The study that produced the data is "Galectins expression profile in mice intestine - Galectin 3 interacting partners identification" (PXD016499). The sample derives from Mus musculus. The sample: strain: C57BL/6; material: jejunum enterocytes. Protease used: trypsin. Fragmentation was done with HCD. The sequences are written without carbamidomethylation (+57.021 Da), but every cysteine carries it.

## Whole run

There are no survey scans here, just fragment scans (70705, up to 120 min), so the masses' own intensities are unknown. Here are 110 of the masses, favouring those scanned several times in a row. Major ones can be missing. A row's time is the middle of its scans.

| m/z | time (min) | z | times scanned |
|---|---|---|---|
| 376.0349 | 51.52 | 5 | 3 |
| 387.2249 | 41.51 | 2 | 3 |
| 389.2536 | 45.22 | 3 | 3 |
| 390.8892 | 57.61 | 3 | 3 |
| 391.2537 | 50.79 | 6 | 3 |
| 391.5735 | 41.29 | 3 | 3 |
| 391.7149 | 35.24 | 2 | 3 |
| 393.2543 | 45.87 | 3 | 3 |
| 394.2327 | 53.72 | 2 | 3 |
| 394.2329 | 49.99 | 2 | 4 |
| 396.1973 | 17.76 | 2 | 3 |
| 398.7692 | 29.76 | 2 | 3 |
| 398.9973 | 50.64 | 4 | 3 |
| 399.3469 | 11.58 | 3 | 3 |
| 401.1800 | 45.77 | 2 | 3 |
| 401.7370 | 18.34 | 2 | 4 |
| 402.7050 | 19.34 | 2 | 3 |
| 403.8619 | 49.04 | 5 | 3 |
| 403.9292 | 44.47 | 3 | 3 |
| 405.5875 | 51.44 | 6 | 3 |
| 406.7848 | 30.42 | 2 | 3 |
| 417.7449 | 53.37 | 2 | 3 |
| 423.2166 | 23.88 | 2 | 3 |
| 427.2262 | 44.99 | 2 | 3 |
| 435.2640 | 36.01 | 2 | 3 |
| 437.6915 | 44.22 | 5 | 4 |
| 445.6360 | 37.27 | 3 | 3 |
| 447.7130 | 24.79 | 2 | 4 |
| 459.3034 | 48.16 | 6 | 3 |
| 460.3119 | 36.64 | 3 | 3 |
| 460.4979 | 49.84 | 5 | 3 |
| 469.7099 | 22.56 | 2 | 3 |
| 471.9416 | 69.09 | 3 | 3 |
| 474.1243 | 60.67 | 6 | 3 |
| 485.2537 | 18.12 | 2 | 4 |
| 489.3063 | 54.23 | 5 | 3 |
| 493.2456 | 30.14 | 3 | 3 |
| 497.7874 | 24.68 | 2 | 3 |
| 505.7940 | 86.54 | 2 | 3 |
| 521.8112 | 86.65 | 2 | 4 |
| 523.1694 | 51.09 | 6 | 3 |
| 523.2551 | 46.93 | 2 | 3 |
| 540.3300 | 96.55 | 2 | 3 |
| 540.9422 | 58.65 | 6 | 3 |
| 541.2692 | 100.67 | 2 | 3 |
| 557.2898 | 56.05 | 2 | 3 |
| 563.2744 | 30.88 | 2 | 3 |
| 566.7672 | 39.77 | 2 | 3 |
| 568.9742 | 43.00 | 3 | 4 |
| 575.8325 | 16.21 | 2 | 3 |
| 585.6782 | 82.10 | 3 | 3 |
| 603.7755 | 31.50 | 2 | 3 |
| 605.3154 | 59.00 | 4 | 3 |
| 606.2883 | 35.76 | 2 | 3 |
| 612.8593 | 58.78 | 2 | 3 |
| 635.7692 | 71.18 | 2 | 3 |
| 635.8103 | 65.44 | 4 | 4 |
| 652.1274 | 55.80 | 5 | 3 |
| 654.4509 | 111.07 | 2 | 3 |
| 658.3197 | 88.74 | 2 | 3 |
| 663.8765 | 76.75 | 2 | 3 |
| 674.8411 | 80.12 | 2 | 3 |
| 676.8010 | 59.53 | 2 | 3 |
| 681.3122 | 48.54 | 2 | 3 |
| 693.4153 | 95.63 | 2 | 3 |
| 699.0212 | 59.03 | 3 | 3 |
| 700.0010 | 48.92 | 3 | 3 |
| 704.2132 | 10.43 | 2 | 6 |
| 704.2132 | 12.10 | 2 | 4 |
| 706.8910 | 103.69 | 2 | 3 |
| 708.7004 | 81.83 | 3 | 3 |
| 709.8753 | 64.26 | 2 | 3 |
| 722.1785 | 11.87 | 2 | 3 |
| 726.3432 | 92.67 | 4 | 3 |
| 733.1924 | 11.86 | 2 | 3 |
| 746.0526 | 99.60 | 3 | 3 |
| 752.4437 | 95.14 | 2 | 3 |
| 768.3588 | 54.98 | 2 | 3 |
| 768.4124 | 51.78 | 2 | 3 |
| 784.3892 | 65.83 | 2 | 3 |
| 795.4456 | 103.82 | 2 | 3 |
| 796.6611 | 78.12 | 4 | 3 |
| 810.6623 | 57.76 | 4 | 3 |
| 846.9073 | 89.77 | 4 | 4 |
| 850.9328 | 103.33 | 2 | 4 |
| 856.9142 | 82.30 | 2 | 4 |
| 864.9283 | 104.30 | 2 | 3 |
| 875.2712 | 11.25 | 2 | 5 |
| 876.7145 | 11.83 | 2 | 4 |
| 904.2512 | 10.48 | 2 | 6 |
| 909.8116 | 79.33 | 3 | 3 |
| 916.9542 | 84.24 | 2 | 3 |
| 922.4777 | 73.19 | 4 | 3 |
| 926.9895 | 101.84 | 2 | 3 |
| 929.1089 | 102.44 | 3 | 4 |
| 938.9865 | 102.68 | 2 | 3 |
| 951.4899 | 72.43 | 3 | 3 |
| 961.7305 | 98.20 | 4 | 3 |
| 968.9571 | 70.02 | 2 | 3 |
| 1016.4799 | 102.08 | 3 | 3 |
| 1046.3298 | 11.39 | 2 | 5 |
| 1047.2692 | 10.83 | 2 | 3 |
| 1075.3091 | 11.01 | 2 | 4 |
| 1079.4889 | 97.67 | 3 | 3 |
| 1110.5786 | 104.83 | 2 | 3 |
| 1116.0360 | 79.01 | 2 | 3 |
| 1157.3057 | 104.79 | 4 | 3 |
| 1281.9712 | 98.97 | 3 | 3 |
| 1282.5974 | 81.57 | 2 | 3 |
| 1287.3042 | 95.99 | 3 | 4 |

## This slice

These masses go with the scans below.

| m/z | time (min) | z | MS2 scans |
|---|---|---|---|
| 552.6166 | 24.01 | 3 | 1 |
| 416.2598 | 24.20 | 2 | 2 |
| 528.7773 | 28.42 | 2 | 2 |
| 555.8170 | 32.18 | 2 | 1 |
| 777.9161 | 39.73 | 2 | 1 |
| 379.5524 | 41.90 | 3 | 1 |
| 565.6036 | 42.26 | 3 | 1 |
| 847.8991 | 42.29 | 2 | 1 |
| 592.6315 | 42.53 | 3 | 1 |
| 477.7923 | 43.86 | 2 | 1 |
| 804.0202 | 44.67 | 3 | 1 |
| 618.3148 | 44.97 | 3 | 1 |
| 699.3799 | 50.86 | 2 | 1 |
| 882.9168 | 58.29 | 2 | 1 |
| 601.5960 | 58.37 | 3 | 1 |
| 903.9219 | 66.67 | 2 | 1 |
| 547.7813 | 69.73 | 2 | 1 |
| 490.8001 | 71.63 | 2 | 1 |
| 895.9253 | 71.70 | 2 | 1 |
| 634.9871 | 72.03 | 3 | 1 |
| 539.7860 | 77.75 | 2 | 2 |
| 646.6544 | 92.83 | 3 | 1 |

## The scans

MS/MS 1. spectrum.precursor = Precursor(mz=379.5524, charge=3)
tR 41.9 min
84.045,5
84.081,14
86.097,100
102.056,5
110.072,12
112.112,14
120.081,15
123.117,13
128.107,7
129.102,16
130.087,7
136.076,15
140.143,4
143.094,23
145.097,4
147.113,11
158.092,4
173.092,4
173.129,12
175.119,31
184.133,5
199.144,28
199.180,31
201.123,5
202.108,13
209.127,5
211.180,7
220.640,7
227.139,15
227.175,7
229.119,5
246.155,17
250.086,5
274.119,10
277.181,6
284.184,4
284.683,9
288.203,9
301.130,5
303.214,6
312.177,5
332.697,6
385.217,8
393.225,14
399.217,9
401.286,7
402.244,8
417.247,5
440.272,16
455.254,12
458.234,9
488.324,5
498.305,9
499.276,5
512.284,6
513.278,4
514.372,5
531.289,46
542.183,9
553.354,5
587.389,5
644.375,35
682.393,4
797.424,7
Peptide: (+26.02)-LSLDELHRK (more likely than not)
Peak identities: 84.045 Imm-E-H2O, 84.081 Imm-K-NH3, 86.097 Imm-L/I, 102.056 Imm-E, 110.072 Imm-H, 112.112 a1, 129.102 y1-H2O, 130.087 y1-NH3, 147.113 y1, 199.144 a2, 209.127 b2-H2O, 220.640 y3++, 227.139 b2, 277.181 y4++, 303.214 y2, 332.697 y5-H2O++, 399.217 y6++, 440.272 y3, 455.254 b4, 499.276 y8++, 553.354 y4, 682.393 y5, 797.424 y6

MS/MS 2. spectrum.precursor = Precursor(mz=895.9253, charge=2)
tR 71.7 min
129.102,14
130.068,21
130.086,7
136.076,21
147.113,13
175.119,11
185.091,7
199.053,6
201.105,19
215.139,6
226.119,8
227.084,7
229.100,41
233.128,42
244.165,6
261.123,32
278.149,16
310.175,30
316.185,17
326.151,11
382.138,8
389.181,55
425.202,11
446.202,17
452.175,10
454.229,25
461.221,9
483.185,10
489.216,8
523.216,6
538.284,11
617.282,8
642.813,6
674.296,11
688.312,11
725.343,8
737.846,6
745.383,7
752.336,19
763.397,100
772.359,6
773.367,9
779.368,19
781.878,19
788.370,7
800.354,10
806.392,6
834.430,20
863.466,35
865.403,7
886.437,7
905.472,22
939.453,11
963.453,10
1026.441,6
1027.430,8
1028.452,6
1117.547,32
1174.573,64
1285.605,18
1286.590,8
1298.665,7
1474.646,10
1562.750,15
Peptide: (+26.02)-MAPYQGPDAAPGALDYK (highly likely)
Peak identities: 129.102 y1-H2O, 130.068 a1, 130.086 y1-NH3, 136.076 Imm-Y, 147.113 y1, 201.105 a2, 226.119 int APG, 229.100 b2, 233.128 int PY-CO, 261.123 int PY, 310.175 y2, 326.151 b3, 389.181 int PYQ, 425.202 y3, 446.202 int PYQG, 454.229 int PGALD, 461.221 a4, 489.216 b4, 538.284 y4, 617.282 b5, 642.813 y13-H2O++, 674.296 b6, 745.383 y7-H2O, 763.397 y7, 773.367 y15-NH3++, 781.878 y15++, 834.430 y8, 905.472 y9, 1028.452 b10, 1117.547 y11, 1174.573 y12, 1285.605 y13-NH3, 1562.750 y15

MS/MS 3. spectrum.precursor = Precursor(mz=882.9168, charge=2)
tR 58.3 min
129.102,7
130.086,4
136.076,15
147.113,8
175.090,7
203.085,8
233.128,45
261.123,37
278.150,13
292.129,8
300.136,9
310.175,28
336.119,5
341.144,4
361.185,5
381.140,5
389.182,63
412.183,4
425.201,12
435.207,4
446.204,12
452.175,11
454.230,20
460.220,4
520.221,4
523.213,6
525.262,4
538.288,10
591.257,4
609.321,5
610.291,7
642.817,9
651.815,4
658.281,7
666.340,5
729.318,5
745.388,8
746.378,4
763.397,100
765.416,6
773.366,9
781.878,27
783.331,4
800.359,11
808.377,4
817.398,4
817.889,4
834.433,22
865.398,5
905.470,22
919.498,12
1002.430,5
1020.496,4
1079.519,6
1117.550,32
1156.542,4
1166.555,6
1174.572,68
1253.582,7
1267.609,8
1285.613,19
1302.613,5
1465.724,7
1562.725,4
Compared with scan 2, this peptide measures about 26.02 Da lighter. The peaks in common include that scan's y4, y7, y8, y9, y11, y12, y15 and y15++. Shifted by that mass: that scan's b2 to 203.085, b3 to 300.136, b5 to 591.257, b10 to 1002.430.
Peptide: MAPYQGPDAAPGALDYK (almost certain)
Peak identities: 129.102 y1-H2O, 130.086 y1-NH3, 136.076 Imm-Y, 147.113 y1, 175.090 a2, 203.085 b2, 233.128 int PY-CO, 261.123 int PY, 292.129 int YQ, 300.136 b3, 310.175 y2, 341.144 int GPDA, 389.182 int PYQ, 425.201 y3, 446.204 int PYQG, 454.230 int PGALD, 460.220 int APYQ, 538.288 y4, 591.257 b5, 609.321 y5, 642.817 y13-H2O++, 651.815 y13++, 658.281 int PYQGPD, 666.340 y6, 745.388 y7-H2O, 746.378 y7-NH3, 763.397 y7, 773.366 y15-NH3++, 781.878 y15++, 808.377 y16-H2O++, 817.398 y16++, 834.433 y8, 905.470 y9, 1002.430 b10, 1020.496 y10, 1117.550 y11, 1174.572 y12, 1285.613 y13-NH3, 1302.613 y13, 1562.725 y15
Likely co-fragmented peptide: YDGYTSCPLVTGYNR (2+, m/z 883.40): 336.119 b3, 610.291 y5, 919.498 y8, 1166.555 y10, 1267.609 y11

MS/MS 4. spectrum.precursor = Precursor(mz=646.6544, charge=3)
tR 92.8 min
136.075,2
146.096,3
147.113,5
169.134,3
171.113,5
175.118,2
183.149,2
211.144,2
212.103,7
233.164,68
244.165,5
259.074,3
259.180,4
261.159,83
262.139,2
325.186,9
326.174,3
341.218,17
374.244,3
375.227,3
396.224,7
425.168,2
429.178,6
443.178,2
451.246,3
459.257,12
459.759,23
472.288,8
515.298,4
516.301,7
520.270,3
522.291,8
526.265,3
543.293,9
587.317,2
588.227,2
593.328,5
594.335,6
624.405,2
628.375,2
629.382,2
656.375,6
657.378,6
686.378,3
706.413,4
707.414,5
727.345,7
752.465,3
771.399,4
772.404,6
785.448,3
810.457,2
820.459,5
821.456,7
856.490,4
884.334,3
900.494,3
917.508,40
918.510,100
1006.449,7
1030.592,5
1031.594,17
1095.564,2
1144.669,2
Peptide: (+26.02)-EGETYYDVVAVVDPVTR (about even)
Peak identities: 136.075 Imm-Y, 175.118 y1, 425.168 b4-H2O, 443.178 b4, 472.288 y4, 587.317 y5, 588.227 b5-H2O, 686.378 y6, 785.448 y7, 856.490 y8, 884.334 b7

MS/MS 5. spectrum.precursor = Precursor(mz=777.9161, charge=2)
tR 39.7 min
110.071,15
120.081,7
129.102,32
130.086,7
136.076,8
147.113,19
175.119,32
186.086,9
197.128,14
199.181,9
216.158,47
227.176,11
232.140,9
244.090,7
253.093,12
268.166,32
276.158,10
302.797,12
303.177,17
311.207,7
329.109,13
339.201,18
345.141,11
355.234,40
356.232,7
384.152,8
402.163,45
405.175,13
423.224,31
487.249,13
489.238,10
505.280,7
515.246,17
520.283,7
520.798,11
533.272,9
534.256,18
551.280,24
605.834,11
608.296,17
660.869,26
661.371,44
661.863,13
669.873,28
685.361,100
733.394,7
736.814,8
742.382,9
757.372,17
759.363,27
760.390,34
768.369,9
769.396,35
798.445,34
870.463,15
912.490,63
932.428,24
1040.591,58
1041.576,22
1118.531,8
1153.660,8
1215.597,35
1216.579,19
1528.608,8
Peptide: TDQGIKNLPVGEAGR (almost certain)
Peak identities: 175.119 y1, 186.086 int QG, 197.128 int PV, 232.140 y2, 244.090 int DQ, 303.177 y3, 345.141 b3, 384.152 b4-H2O, 402.163 b4, 487.249 a5, 489.238 y5, 515.246 b5, 520.798 y10++, 660.869 y13-H2O++, 661.371 y13-NH3++, 669.873 y13++, 685.361 y7, 757.372 b7, 769.396 parent-NH3++, 798.445 y8, 870.463 b8, 912.490 y9, 1040.591 y10, 1153.660 y11

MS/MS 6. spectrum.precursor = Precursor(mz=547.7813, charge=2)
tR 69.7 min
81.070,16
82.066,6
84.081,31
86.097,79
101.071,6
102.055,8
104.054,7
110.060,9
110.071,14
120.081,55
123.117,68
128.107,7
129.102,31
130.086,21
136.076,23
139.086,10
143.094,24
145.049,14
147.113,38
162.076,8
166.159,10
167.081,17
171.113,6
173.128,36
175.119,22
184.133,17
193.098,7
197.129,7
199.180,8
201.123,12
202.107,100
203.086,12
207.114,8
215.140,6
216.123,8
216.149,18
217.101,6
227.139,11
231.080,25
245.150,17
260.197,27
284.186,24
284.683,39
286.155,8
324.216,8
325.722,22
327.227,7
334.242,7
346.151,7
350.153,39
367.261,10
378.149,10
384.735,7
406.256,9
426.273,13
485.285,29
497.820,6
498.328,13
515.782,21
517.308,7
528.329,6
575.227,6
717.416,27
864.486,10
Peptide: (+42.01)-MGFGGTLEIK (less likely)
Peak identities: 84.081 Imm-K-NH3, 86.097 Imm-L/I, 102.055 Imm-E, 104.054 Imm-M, 120.081 Imm-F, 129.102 y1-H2O, 130.086 y1-NH3, 147.113 y1, 203.086 a2, 231.080 b2, 260.197 y2, 350.153 a3, 378.149 b3, 575.227 b6-H2O, 717.416 y7, 864.486 y8

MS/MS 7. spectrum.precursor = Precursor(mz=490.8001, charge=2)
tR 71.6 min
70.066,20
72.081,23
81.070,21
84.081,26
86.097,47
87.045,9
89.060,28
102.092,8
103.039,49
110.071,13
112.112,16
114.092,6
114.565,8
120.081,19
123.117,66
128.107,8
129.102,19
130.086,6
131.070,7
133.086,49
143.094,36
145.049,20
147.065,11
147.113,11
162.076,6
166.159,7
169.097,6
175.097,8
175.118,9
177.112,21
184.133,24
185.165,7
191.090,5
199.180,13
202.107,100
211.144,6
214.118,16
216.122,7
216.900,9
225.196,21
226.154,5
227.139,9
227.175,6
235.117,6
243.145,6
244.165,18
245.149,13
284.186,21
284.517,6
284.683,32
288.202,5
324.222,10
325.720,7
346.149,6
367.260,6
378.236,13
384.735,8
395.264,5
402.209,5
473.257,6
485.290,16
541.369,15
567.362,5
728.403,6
Peptide: (+26.02)-LLHSFLPK (less likely)
Peak identities: 70.066 Imm-P, 84.081 Imm-K-NH3, 86.097 Imm-L/I, 110.071 Imm-H, 112.112 a1, 120.081 Imm-F, 129.102 y1-H2O, 130.086 y1-NH3, 147.113 y1, 225.196 a2, 226.154 y2-H2O, 227.139 y2-NH3, 244.165 y2, 728.403 y6

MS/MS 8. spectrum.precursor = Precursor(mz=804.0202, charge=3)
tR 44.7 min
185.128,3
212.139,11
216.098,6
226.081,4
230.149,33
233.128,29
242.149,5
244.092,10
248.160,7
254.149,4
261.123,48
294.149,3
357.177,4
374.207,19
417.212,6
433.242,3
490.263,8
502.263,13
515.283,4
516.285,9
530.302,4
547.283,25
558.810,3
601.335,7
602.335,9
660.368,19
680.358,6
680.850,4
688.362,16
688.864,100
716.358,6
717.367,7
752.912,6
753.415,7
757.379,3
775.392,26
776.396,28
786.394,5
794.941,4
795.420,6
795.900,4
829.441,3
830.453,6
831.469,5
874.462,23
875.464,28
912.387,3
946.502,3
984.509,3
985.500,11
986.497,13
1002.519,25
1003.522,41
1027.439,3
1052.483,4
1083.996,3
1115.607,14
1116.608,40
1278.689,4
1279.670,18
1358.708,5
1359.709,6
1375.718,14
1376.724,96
Peptide: NEIQNRLEEDQEDM(+15.99)NELM(+15.99)K (about even)
Peak identities: 216.098 a2, 226.081 b2-H2O, 244.092 b2, 294.149 y2, 357.177 b3, 912.387 y7, 1027.439 y16++, 1083.996 y17++
Likely co-fragmented peptide: TKPYIQVDIGGGQTK (2+, m/z 802.94): 230.149 b2, 248.160 y2, 433.242 y4, 490.263 b4, 547.283 y6, 660.368 y7, 775.392 y8, 874.462 y9, 1002.519 y10, 1115.607 b10, 1375.718 y13

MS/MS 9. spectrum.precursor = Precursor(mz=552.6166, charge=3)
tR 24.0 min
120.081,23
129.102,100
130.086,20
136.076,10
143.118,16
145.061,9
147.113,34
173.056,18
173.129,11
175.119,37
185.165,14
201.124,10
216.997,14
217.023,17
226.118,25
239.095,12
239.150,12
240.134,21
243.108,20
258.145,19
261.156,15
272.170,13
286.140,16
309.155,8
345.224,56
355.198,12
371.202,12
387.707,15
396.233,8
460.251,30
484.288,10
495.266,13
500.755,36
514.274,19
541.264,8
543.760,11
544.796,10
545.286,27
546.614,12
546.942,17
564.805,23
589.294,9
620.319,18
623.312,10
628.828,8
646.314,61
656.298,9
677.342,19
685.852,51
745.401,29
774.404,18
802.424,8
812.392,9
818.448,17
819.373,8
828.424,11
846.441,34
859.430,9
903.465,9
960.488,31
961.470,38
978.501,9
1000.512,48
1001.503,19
Peptide: DGLNQKPEKGEN(+0.98)GIR (almost certain)
Peak identities: 145.061 a2, 173.056 b2, 175.119 y1, 243.108 int NQ, 258.145 a3, 286.140 b3, 345.224 y3, 355.198 int KPE, 371.202 int NQK, 387.707 y7++, 460.251 y4, 484.288 int LNQK, 495.266 y13+++, 500.755 y9++, 514.274 y14+++, 541.264 int PEKGE, 546.614 parent-H2O+++, 546.942 parent-NH3+++, 564.805 y10++, 589.294 y5, 620.319 y11-NH3++, 628.828 y11++, 646.314 y6, 677.342 y12-NH3++, 685.852 y12++, 774.404 y7, 828.424 parent++, 903.465 y8, 1000.512 y9

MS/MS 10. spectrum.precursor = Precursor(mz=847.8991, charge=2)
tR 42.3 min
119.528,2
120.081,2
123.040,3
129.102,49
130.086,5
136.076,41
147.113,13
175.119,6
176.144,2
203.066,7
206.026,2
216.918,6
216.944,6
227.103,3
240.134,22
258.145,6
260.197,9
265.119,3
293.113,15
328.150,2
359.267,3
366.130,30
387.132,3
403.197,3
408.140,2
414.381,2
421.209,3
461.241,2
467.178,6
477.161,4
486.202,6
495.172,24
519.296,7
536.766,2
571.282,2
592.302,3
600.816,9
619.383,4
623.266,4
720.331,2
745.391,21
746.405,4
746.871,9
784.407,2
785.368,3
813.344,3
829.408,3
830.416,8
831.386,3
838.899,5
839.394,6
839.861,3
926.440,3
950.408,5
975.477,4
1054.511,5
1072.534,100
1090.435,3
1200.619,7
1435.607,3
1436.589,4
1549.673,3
Peptide: SDYEKPETPECVLK (almost certain)
Peak identities: 129.102 y1-H2O, 130.086 y1-NH3, 136.076 Imm-Y, 147.113 y1, 203.066 b2, 227.103 int PE, 240.134 int EK-H2O, 258.145 int EK, 260.197 y2, 265.119 int YE-CO, 293.113 int YE, 328.150 int PET, 359.267 y3, 366.130 b3, 387.132 int PEC, 403.197 int YEK-H2O, 408.140 int DYE, 421.209 int YEK, 467.178 a4, 477.161 b4-H2O, 486.202 int PECV, 495.172 b4, 519.296 y4, 536.766 y9++, 592.302 y10-NH3++, 600.816 y10++, 623.266 b5, 745.391 y6, 746.871 y12++, 829.408 y7-NH3, 838.899 parent-H2O++, 839.394 parent-NH3++, 950.408 b8, 975.477 y8, 1054.511 y9-H2O, 1072.534 y9, 1200.619 y10, 1435.607 b12

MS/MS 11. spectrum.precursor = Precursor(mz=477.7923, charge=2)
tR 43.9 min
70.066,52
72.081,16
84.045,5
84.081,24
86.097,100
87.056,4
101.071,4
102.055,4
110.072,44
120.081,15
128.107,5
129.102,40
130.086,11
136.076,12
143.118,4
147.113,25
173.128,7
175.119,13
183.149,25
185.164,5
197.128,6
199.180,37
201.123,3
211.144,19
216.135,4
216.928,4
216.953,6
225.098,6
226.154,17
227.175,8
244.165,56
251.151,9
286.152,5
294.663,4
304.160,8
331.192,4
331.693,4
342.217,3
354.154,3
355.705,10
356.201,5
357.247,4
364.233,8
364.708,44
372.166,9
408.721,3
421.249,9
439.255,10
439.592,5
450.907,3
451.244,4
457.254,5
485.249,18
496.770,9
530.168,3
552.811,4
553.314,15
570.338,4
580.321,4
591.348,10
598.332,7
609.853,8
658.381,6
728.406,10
Peptide: LLHSFLPK (almost certain)
Peak identities: 70.066 Imm-P, 84.081 Imm-K-NH3, 86.097 Imm-L/I, 110.072 Imm-H, 120.081 Imm-F, 129.102 y1-H2O, 130.086 y1-NH3, 147.113 y1, 183.149 int LP-CO, 199.180 a2, 211.144 int LP, 225.098 int HS, 226.154 y2-H2O, 227.175 b2, 244.165 y2, 251.151 int LH, 354.154 int HSF-H2O, 355.705 y6-H2O++, 357.247 y3, 364.233 b3, 364.708 y6++, 372.166 int HSF, 421.249 y7++, 485.249 int LHSF, 570.338 a5, 580.321 b5-H2O, 591.348 y5, 598.332 b5, 728.406 y6

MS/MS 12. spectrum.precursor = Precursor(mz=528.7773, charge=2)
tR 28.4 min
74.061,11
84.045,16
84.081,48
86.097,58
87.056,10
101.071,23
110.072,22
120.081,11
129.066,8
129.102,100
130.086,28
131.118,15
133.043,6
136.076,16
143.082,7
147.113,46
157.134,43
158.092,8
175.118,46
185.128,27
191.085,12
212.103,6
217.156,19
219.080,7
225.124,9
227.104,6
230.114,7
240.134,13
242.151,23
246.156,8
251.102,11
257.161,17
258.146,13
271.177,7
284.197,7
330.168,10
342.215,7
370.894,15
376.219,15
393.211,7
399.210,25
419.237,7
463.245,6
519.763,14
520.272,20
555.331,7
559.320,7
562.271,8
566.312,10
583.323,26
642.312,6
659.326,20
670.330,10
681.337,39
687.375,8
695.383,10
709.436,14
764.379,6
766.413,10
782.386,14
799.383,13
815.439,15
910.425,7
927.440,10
Peptide: RYVFDTQK (almost certain)
Peak identities: 74.061 Imm-T, 84.045 Imm-Q-NH3, 84.081 Imm-K-NH3, 101.071 Imm-Q, 120.081 Imm-F, 129.102 y1-H2O, 130.086 y1-NH3, 136.076 Imm-Y, 147.113 y1, 257.161 y2-H2O, 258.146 y2-NH3, 376.219 y3, 419.237 b3, 519.763 parent-H2O++, 520.272 parent-NH3++, 566.312 b4, 681.337 b5, 764.379 b6-H2O, 782.386 b6, 910.425 b7

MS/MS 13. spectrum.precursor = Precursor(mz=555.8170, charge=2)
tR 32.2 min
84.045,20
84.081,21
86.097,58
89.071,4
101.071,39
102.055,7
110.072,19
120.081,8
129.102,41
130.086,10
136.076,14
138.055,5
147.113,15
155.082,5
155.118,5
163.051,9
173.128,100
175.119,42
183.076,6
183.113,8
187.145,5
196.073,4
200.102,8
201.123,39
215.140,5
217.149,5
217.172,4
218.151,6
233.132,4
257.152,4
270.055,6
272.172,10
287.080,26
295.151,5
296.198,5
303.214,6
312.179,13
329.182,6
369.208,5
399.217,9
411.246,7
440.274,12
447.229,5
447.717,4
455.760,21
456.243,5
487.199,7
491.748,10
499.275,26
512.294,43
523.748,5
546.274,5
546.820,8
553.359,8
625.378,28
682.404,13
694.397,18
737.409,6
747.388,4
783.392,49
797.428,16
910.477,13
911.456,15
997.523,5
Peptide: LSLDELHRK (almost certain)
Peak identities: 84.045 Imm-E-H2O, 84.081 Imm-K-NH3, 86.097 Imm-L/I, 102.055 Imm-E, 110.072 Imm-H, 129.102 y1-H2O, 130.086 y1-NH3, 147.113 y1, 173.128 a2, 183.113 b2-H2O, 201.123 b2, 296.198 b3-H2O, 303.214 y2, 399.217 y6++, 440.274 y3, 455.760 y7++, 499.275 y8++, 553.359 y4, 682.404 y5, 797.428 y6

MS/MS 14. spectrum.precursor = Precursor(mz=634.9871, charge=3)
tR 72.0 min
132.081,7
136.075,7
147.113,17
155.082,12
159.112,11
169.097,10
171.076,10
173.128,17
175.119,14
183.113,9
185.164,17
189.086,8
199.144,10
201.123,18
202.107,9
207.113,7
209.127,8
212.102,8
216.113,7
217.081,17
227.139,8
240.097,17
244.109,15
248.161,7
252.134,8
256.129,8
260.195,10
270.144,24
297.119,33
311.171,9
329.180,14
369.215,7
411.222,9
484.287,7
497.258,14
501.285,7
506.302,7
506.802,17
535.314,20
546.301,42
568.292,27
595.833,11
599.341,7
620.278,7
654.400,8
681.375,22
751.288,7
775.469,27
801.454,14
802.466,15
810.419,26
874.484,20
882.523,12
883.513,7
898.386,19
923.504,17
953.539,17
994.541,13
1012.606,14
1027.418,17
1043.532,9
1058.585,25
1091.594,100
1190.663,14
Peptide: TDEELSFQAGDLLHVTK (highly likely)
Peak identities: 147.113 y1, 189.086 a2, 217.081 b2, 248.161 y2, 484.287 y4, 953.539 y9
Likely co-fragmented peptide: ISSVQSIVPALEIANAHR (3+, m/z 635.69): 175.119 y1, 201.123 b2, 497.258 y4, 568.292 y5, 681.375 y6, 810.419 y7, 923.504 y8, 994.541 y9, 1091.594 y10, 1190.663 y11

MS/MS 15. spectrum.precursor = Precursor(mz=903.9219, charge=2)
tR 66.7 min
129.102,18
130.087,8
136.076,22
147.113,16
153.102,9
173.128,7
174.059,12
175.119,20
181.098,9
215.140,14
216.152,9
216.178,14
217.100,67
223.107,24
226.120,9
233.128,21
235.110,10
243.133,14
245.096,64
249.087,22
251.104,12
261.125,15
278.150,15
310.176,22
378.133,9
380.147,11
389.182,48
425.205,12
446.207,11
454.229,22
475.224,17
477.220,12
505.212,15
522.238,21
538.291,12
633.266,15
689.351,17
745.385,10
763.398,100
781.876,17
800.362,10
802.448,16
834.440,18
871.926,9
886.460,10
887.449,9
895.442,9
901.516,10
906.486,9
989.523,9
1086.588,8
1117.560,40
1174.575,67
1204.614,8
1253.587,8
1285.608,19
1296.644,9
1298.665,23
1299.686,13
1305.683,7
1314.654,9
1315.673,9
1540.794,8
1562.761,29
Against scan 2, this peptide measures about 15.99 Da heavier. The peaks in common include scan 2's y3, y4, y7, y8, y11, y12, y15 and y15++. Moved by the same mass: scan 2's b2 to 245.096, b4 to 505.212, b5 to 633.266.
Peptide: (+26.02)-M(+15.99)APYQGPDAAPGALDYK (highly likely)
Peak identities: 129.102 y1-H2O, 130.087 y1-NH3, 136.076 Imm-Y, 147.113 y1, 174.059 b1, 181.098 b2-CH4SO, 217.100 a2, 226.120 int APG, 233.128 int PY-CO, 245.096 b2, 261.125 int PY, 278.150 b3-CH4SO, 310.176 y2, 389.182 int PYQ, 425.205 y3, 446.207 int PYQG, 454.229 int PGALD, 477.220 a4, 505.212 b4, 538.291 y4, 633.266 b5, 745.385 y7-H2O, 763.398 y7, 781.876 y15++, 834.440 y8, 871.926 parent-CH4SO++, 887.449 y9-H2O, 1117.560 y11, 1174.575 y12, 1285.608 y13-NH3, 1562.761 y15

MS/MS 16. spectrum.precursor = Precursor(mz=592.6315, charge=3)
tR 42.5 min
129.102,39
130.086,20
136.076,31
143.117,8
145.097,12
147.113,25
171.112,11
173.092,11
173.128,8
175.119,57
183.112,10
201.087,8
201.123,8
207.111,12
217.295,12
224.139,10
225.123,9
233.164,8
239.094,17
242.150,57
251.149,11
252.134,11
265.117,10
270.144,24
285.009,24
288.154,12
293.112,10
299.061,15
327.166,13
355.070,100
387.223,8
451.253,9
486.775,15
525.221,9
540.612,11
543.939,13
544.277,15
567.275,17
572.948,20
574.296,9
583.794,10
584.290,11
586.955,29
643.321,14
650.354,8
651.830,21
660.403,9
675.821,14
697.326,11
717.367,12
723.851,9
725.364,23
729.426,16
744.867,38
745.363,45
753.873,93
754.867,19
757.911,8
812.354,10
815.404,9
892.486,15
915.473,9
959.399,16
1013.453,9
Peptide: (+42.01)-NLGFSAGDREENIRR (less likely)
Peak identities: 175.119 y1, 242.150 a2, 252.134 b2-H2O, 270.144 b2, 327.166 b3, 486.775 y7++, 540.612 y14+++, 544.277 y8++, 586.955 parent-NH3+++, 643.321 y11-NH3++, 651.830 y11++, 725.364 y12++, 744.867 y13-H2O++, 745.363 y13-NH3++, 753.873 y13++

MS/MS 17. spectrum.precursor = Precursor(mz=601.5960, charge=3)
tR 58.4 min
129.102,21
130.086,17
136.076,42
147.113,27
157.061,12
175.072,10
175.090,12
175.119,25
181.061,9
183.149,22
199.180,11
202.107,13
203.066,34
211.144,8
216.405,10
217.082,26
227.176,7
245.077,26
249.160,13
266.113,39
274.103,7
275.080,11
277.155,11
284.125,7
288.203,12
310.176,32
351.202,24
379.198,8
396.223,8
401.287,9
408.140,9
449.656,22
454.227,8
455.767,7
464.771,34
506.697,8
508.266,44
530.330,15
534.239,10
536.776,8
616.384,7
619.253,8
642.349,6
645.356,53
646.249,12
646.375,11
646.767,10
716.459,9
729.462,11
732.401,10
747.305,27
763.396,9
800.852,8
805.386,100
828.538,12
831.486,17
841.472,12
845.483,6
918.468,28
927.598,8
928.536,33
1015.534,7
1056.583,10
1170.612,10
Peptide: MAPYQGPDAAPGALDYK and a calcium ion in place of two protons (+37.947 Da), position not fixed by the fragments (about even)
Peak identities: 129.102 y1-H2O, 130.086 y1-NH3, 136.076 Imm-Y, 147.113 y1, 175.090 a2, 310.176 y2, 534.239 y15+++, 763.396 y7, 800.852 y15++

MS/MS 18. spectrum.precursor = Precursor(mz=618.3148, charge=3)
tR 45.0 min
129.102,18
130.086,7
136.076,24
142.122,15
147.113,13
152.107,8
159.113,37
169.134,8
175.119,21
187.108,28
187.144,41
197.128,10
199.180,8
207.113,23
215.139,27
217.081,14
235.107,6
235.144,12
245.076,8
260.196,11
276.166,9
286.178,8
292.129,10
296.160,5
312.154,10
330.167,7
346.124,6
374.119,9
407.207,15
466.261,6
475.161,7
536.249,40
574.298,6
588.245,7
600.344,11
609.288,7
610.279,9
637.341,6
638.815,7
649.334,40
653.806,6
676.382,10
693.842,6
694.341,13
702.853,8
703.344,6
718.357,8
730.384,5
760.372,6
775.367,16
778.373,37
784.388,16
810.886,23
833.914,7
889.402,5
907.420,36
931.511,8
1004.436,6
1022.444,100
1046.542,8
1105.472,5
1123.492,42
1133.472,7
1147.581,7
Peptide: SVVYQETN(+0.98)GETRVEIK (almost certain)
Peak identities: 129.102 y1-H2O, 130.086 y1-NH3, 136.076 Imm-Y, 147.113 y1, 159.113 a2, 187.108 b2, 260.196 y2, 286.178 b3, 346.124 int ETN(+0.98), 466.261 y8++, 574.298 y10++, 638.815 y11++, 693.842 y12-H2O++, 694.341 y12-NH3++, 702.853 y12++, 775.367 y13-H2O++, 784.388 y13++, 833.914 y14++, 931.511 y8, 1046.542 y9, 1147.581 y10

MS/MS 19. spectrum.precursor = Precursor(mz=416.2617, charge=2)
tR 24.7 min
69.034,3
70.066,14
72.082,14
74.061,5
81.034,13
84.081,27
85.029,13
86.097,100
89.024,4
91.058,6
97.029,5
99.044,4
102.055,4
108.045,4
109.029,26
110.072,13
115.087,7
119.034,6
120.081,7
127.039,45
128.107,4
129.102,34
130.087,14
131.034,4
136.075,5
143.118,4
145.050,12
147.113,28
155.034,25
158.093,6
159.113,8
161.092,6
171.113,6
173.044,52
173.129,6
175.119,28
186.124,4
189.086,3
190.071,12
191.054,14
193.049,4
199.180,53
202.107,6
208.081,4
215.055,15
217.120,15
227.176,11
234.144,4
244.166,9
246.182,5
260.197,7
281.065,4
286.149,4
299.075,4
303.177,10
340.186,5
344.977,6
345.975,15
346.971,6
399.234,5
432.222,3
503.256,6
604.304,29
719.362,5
Peptide: no confident match

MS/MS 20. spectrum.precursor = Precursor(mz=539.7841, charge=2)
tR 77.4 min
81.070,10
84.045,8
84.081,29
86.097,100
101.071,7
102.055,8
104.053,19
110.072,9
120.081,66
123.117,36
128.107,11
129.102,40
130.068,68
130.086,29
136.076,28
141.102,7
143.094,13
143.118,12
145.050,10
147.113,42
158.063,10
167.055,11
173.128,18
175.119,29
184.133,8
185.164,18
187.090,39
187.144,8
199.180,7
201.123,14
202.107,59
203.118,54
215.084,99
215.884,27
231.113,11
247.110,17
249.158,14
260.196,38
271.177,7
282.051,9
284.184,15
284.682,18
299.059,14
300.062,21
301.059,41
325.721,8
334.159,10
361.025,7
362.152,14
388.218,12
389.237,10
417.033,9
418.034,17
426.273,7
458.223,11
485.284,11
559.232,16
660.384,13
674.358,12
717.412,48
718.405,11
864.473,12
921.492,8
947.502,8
Peptide: (+26.02)-MGFGGTLEIK (highly likely)
Peak identities: 84.045 Imm-E-H2O, 84.081 Imm-K-NH3, 86.097 Imm-L/I, 102.055 Imm-E, 104.053 Imm-M, 120.081 Imm-F, 129.102 y1-H2O, 130.068 a1, 130.086 y1-NH3, 147.113 y1, 158.063 b1, 187.090 a2, 215.084 b2, 260.196 y2, 334.159 a3, 362.152 b3, 389.237 y3, 559.232 b6-H2O, 717.412 y7, 864.473 y8

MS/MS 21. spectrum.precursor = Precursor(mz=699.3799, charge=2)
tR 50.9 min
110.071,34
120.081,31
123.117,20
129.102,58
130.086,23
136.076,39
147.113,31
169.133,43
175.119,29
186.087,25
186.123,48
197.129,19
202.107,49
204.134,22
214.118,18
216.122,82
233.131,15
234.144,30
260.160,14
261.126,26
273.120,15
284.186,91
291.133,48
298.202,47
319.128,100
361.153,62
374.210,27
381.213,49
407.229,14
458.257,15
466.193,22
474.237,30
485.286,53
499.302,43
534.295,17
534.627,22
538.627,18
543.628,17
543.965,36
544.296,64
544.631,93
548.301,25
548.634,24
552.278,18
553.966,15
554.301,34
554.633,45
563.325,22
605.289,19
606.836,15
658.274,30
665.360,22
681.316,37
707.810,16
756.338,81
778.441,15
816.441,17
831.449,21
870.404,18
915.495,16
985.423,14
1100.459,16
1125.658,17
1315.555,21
Peptide: GQSPLHILGQYGK (almost certain)
Peak identities: 110.071 Imm-H, 129.102 y1-H2O, 130.086 y1-NH3, 136.076 Imm-Y, 147.113 y1, 186.087 b2, 186.123 y2-H2O, 204.134 y2, 273.120 b3, 381.213 y7-NH3++, 458.257 y8++, 552.278 y5, 563.325 y10++, 606.836 y11++, 665.360 y6, 778.441 y7, 915.495 y8
Likely co-fragmented peptide: NVM(+15.99)LLPVGSADDGAHSQNEK (3+, m/z 700.00): 214.118 b2, 361.153 b3, 474.237 b4, 605.289 y5, 870.404 y8, 1100.459 y10, 1315.555 y13

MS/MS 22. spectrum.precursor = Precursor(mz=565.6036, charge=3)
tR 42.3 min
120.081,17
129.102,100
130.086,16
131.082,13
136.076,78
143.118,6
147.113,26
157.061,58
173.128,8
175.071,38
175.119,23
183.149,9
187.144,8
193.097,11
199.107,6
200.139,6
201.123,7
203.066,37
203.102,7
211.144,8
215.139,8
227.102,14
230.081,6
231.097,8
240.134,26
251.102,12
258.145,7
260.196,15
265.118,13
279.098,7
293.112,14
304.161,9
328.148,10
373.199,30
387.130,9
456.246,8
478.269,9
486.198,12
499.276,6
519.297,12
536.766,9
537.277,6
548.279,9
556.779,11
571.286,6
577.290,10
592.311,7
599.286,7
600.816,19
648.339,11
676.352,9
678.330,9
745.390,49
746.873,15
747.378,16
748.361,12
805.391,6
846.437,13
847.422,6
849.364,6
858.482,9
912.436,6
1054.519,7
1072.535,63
Same neutral mass as scan 10, in a different charge state and at about the same time. Recurring here: scan 10's y1, y2, y4, y6, y9, y9++, y10++ and y12++.
Peptide: SDYEKPETPECVLK (almost certain)
Peak identities: 129.102 y1-H2O, 130.086 y1-NH3, 136.076 Imm-Y, 147.113 y1, 175.071 a2, 199.107 int TP, 203.066 b2, 203.102 int ET-CO, 227.102 int PE, 231.097 int ET, 240.134 int EK-H2O, 251.102 int DY-CO, 258.145 int EK, 260.196 y2, 265.118 int YE-CO, 279.098 int DY, 293.112 int YE, 328.148 int PET, 373.199 y6++, 387.130 int PEC, 456.246 int KPET, 486.198 int PECV, 519.297 y4, 536.766 y9++, 592.311 y10-NH3++, 599.286 int PECVL, 600.816 y10++, 648.339 y5, 745.390 y6, 746.873 y12++, 747.378 y12++ isotope, 846.437 y7, 849.364 b7, 1054.519 y9-H2O, 1072.535 y9

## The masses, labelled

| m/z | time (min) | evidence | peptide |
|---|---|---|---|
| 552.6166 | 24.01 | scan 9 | DGLNQKPEKGEN(+0.98)GIR |
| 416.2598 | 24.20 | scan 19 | unassigned |
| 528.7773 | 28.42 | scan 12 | RYVFDTQK |
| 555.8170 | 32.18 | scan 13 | LSLDELHRK |
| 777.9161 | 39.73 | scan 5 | TDQGIKNLPVGEAGR |
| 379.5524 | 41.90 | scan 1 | (+26.02)-LSLDELHRK (uncertain) |
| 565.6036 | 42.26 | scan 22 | SDYEKPETPECVLK |
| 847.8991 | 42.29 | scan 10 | SDYEKPETPECVLK |
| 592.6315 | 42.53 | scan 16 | (+42.01)-NLGFSAGDREENIRR (only a guess) |
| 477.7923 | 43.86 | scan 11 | LLHSFLPK |
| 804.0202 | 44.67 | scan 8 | NEIQNRLEEDQEDM(+15.99)NELM(+15.99)K (uncertain) |
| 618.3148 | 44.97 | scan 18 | SVVYQETN(+0.98)GETRVEIK |
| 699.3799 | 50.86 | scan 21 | GQSPLHILGQYGK |
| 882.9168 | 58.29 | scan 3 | MAPYQGPDAAPGALDYK |
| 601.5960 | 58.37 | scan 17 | MAPYQGPDAAPGALDYK and a calcium ion in place of two protons (+37.947 Da), position not fixed by the fragments (only a guess) |
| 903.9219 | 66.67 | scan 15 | (+26.02)-M(+15.99)APYQGPDAAPGALDYK |
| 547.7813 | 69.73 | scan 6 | (+42.01)-MGFGGTLEIK (only a guess) |
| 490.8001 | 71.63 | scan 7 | (+26.02)-LLHSFLPK (only a guess) |
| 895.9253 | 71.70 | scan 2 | (+26.02)-MAPYQGPDAAPGALDYK |
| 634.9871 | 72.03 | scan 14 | TDEELSFQAGDLLHVTK |
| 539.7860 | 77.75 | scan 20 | (+26.02)-MGFGGTLEIK |
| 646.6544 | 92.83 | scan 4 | (+26.02)-EGETYYDVVAVVDPVTR (only a guess) |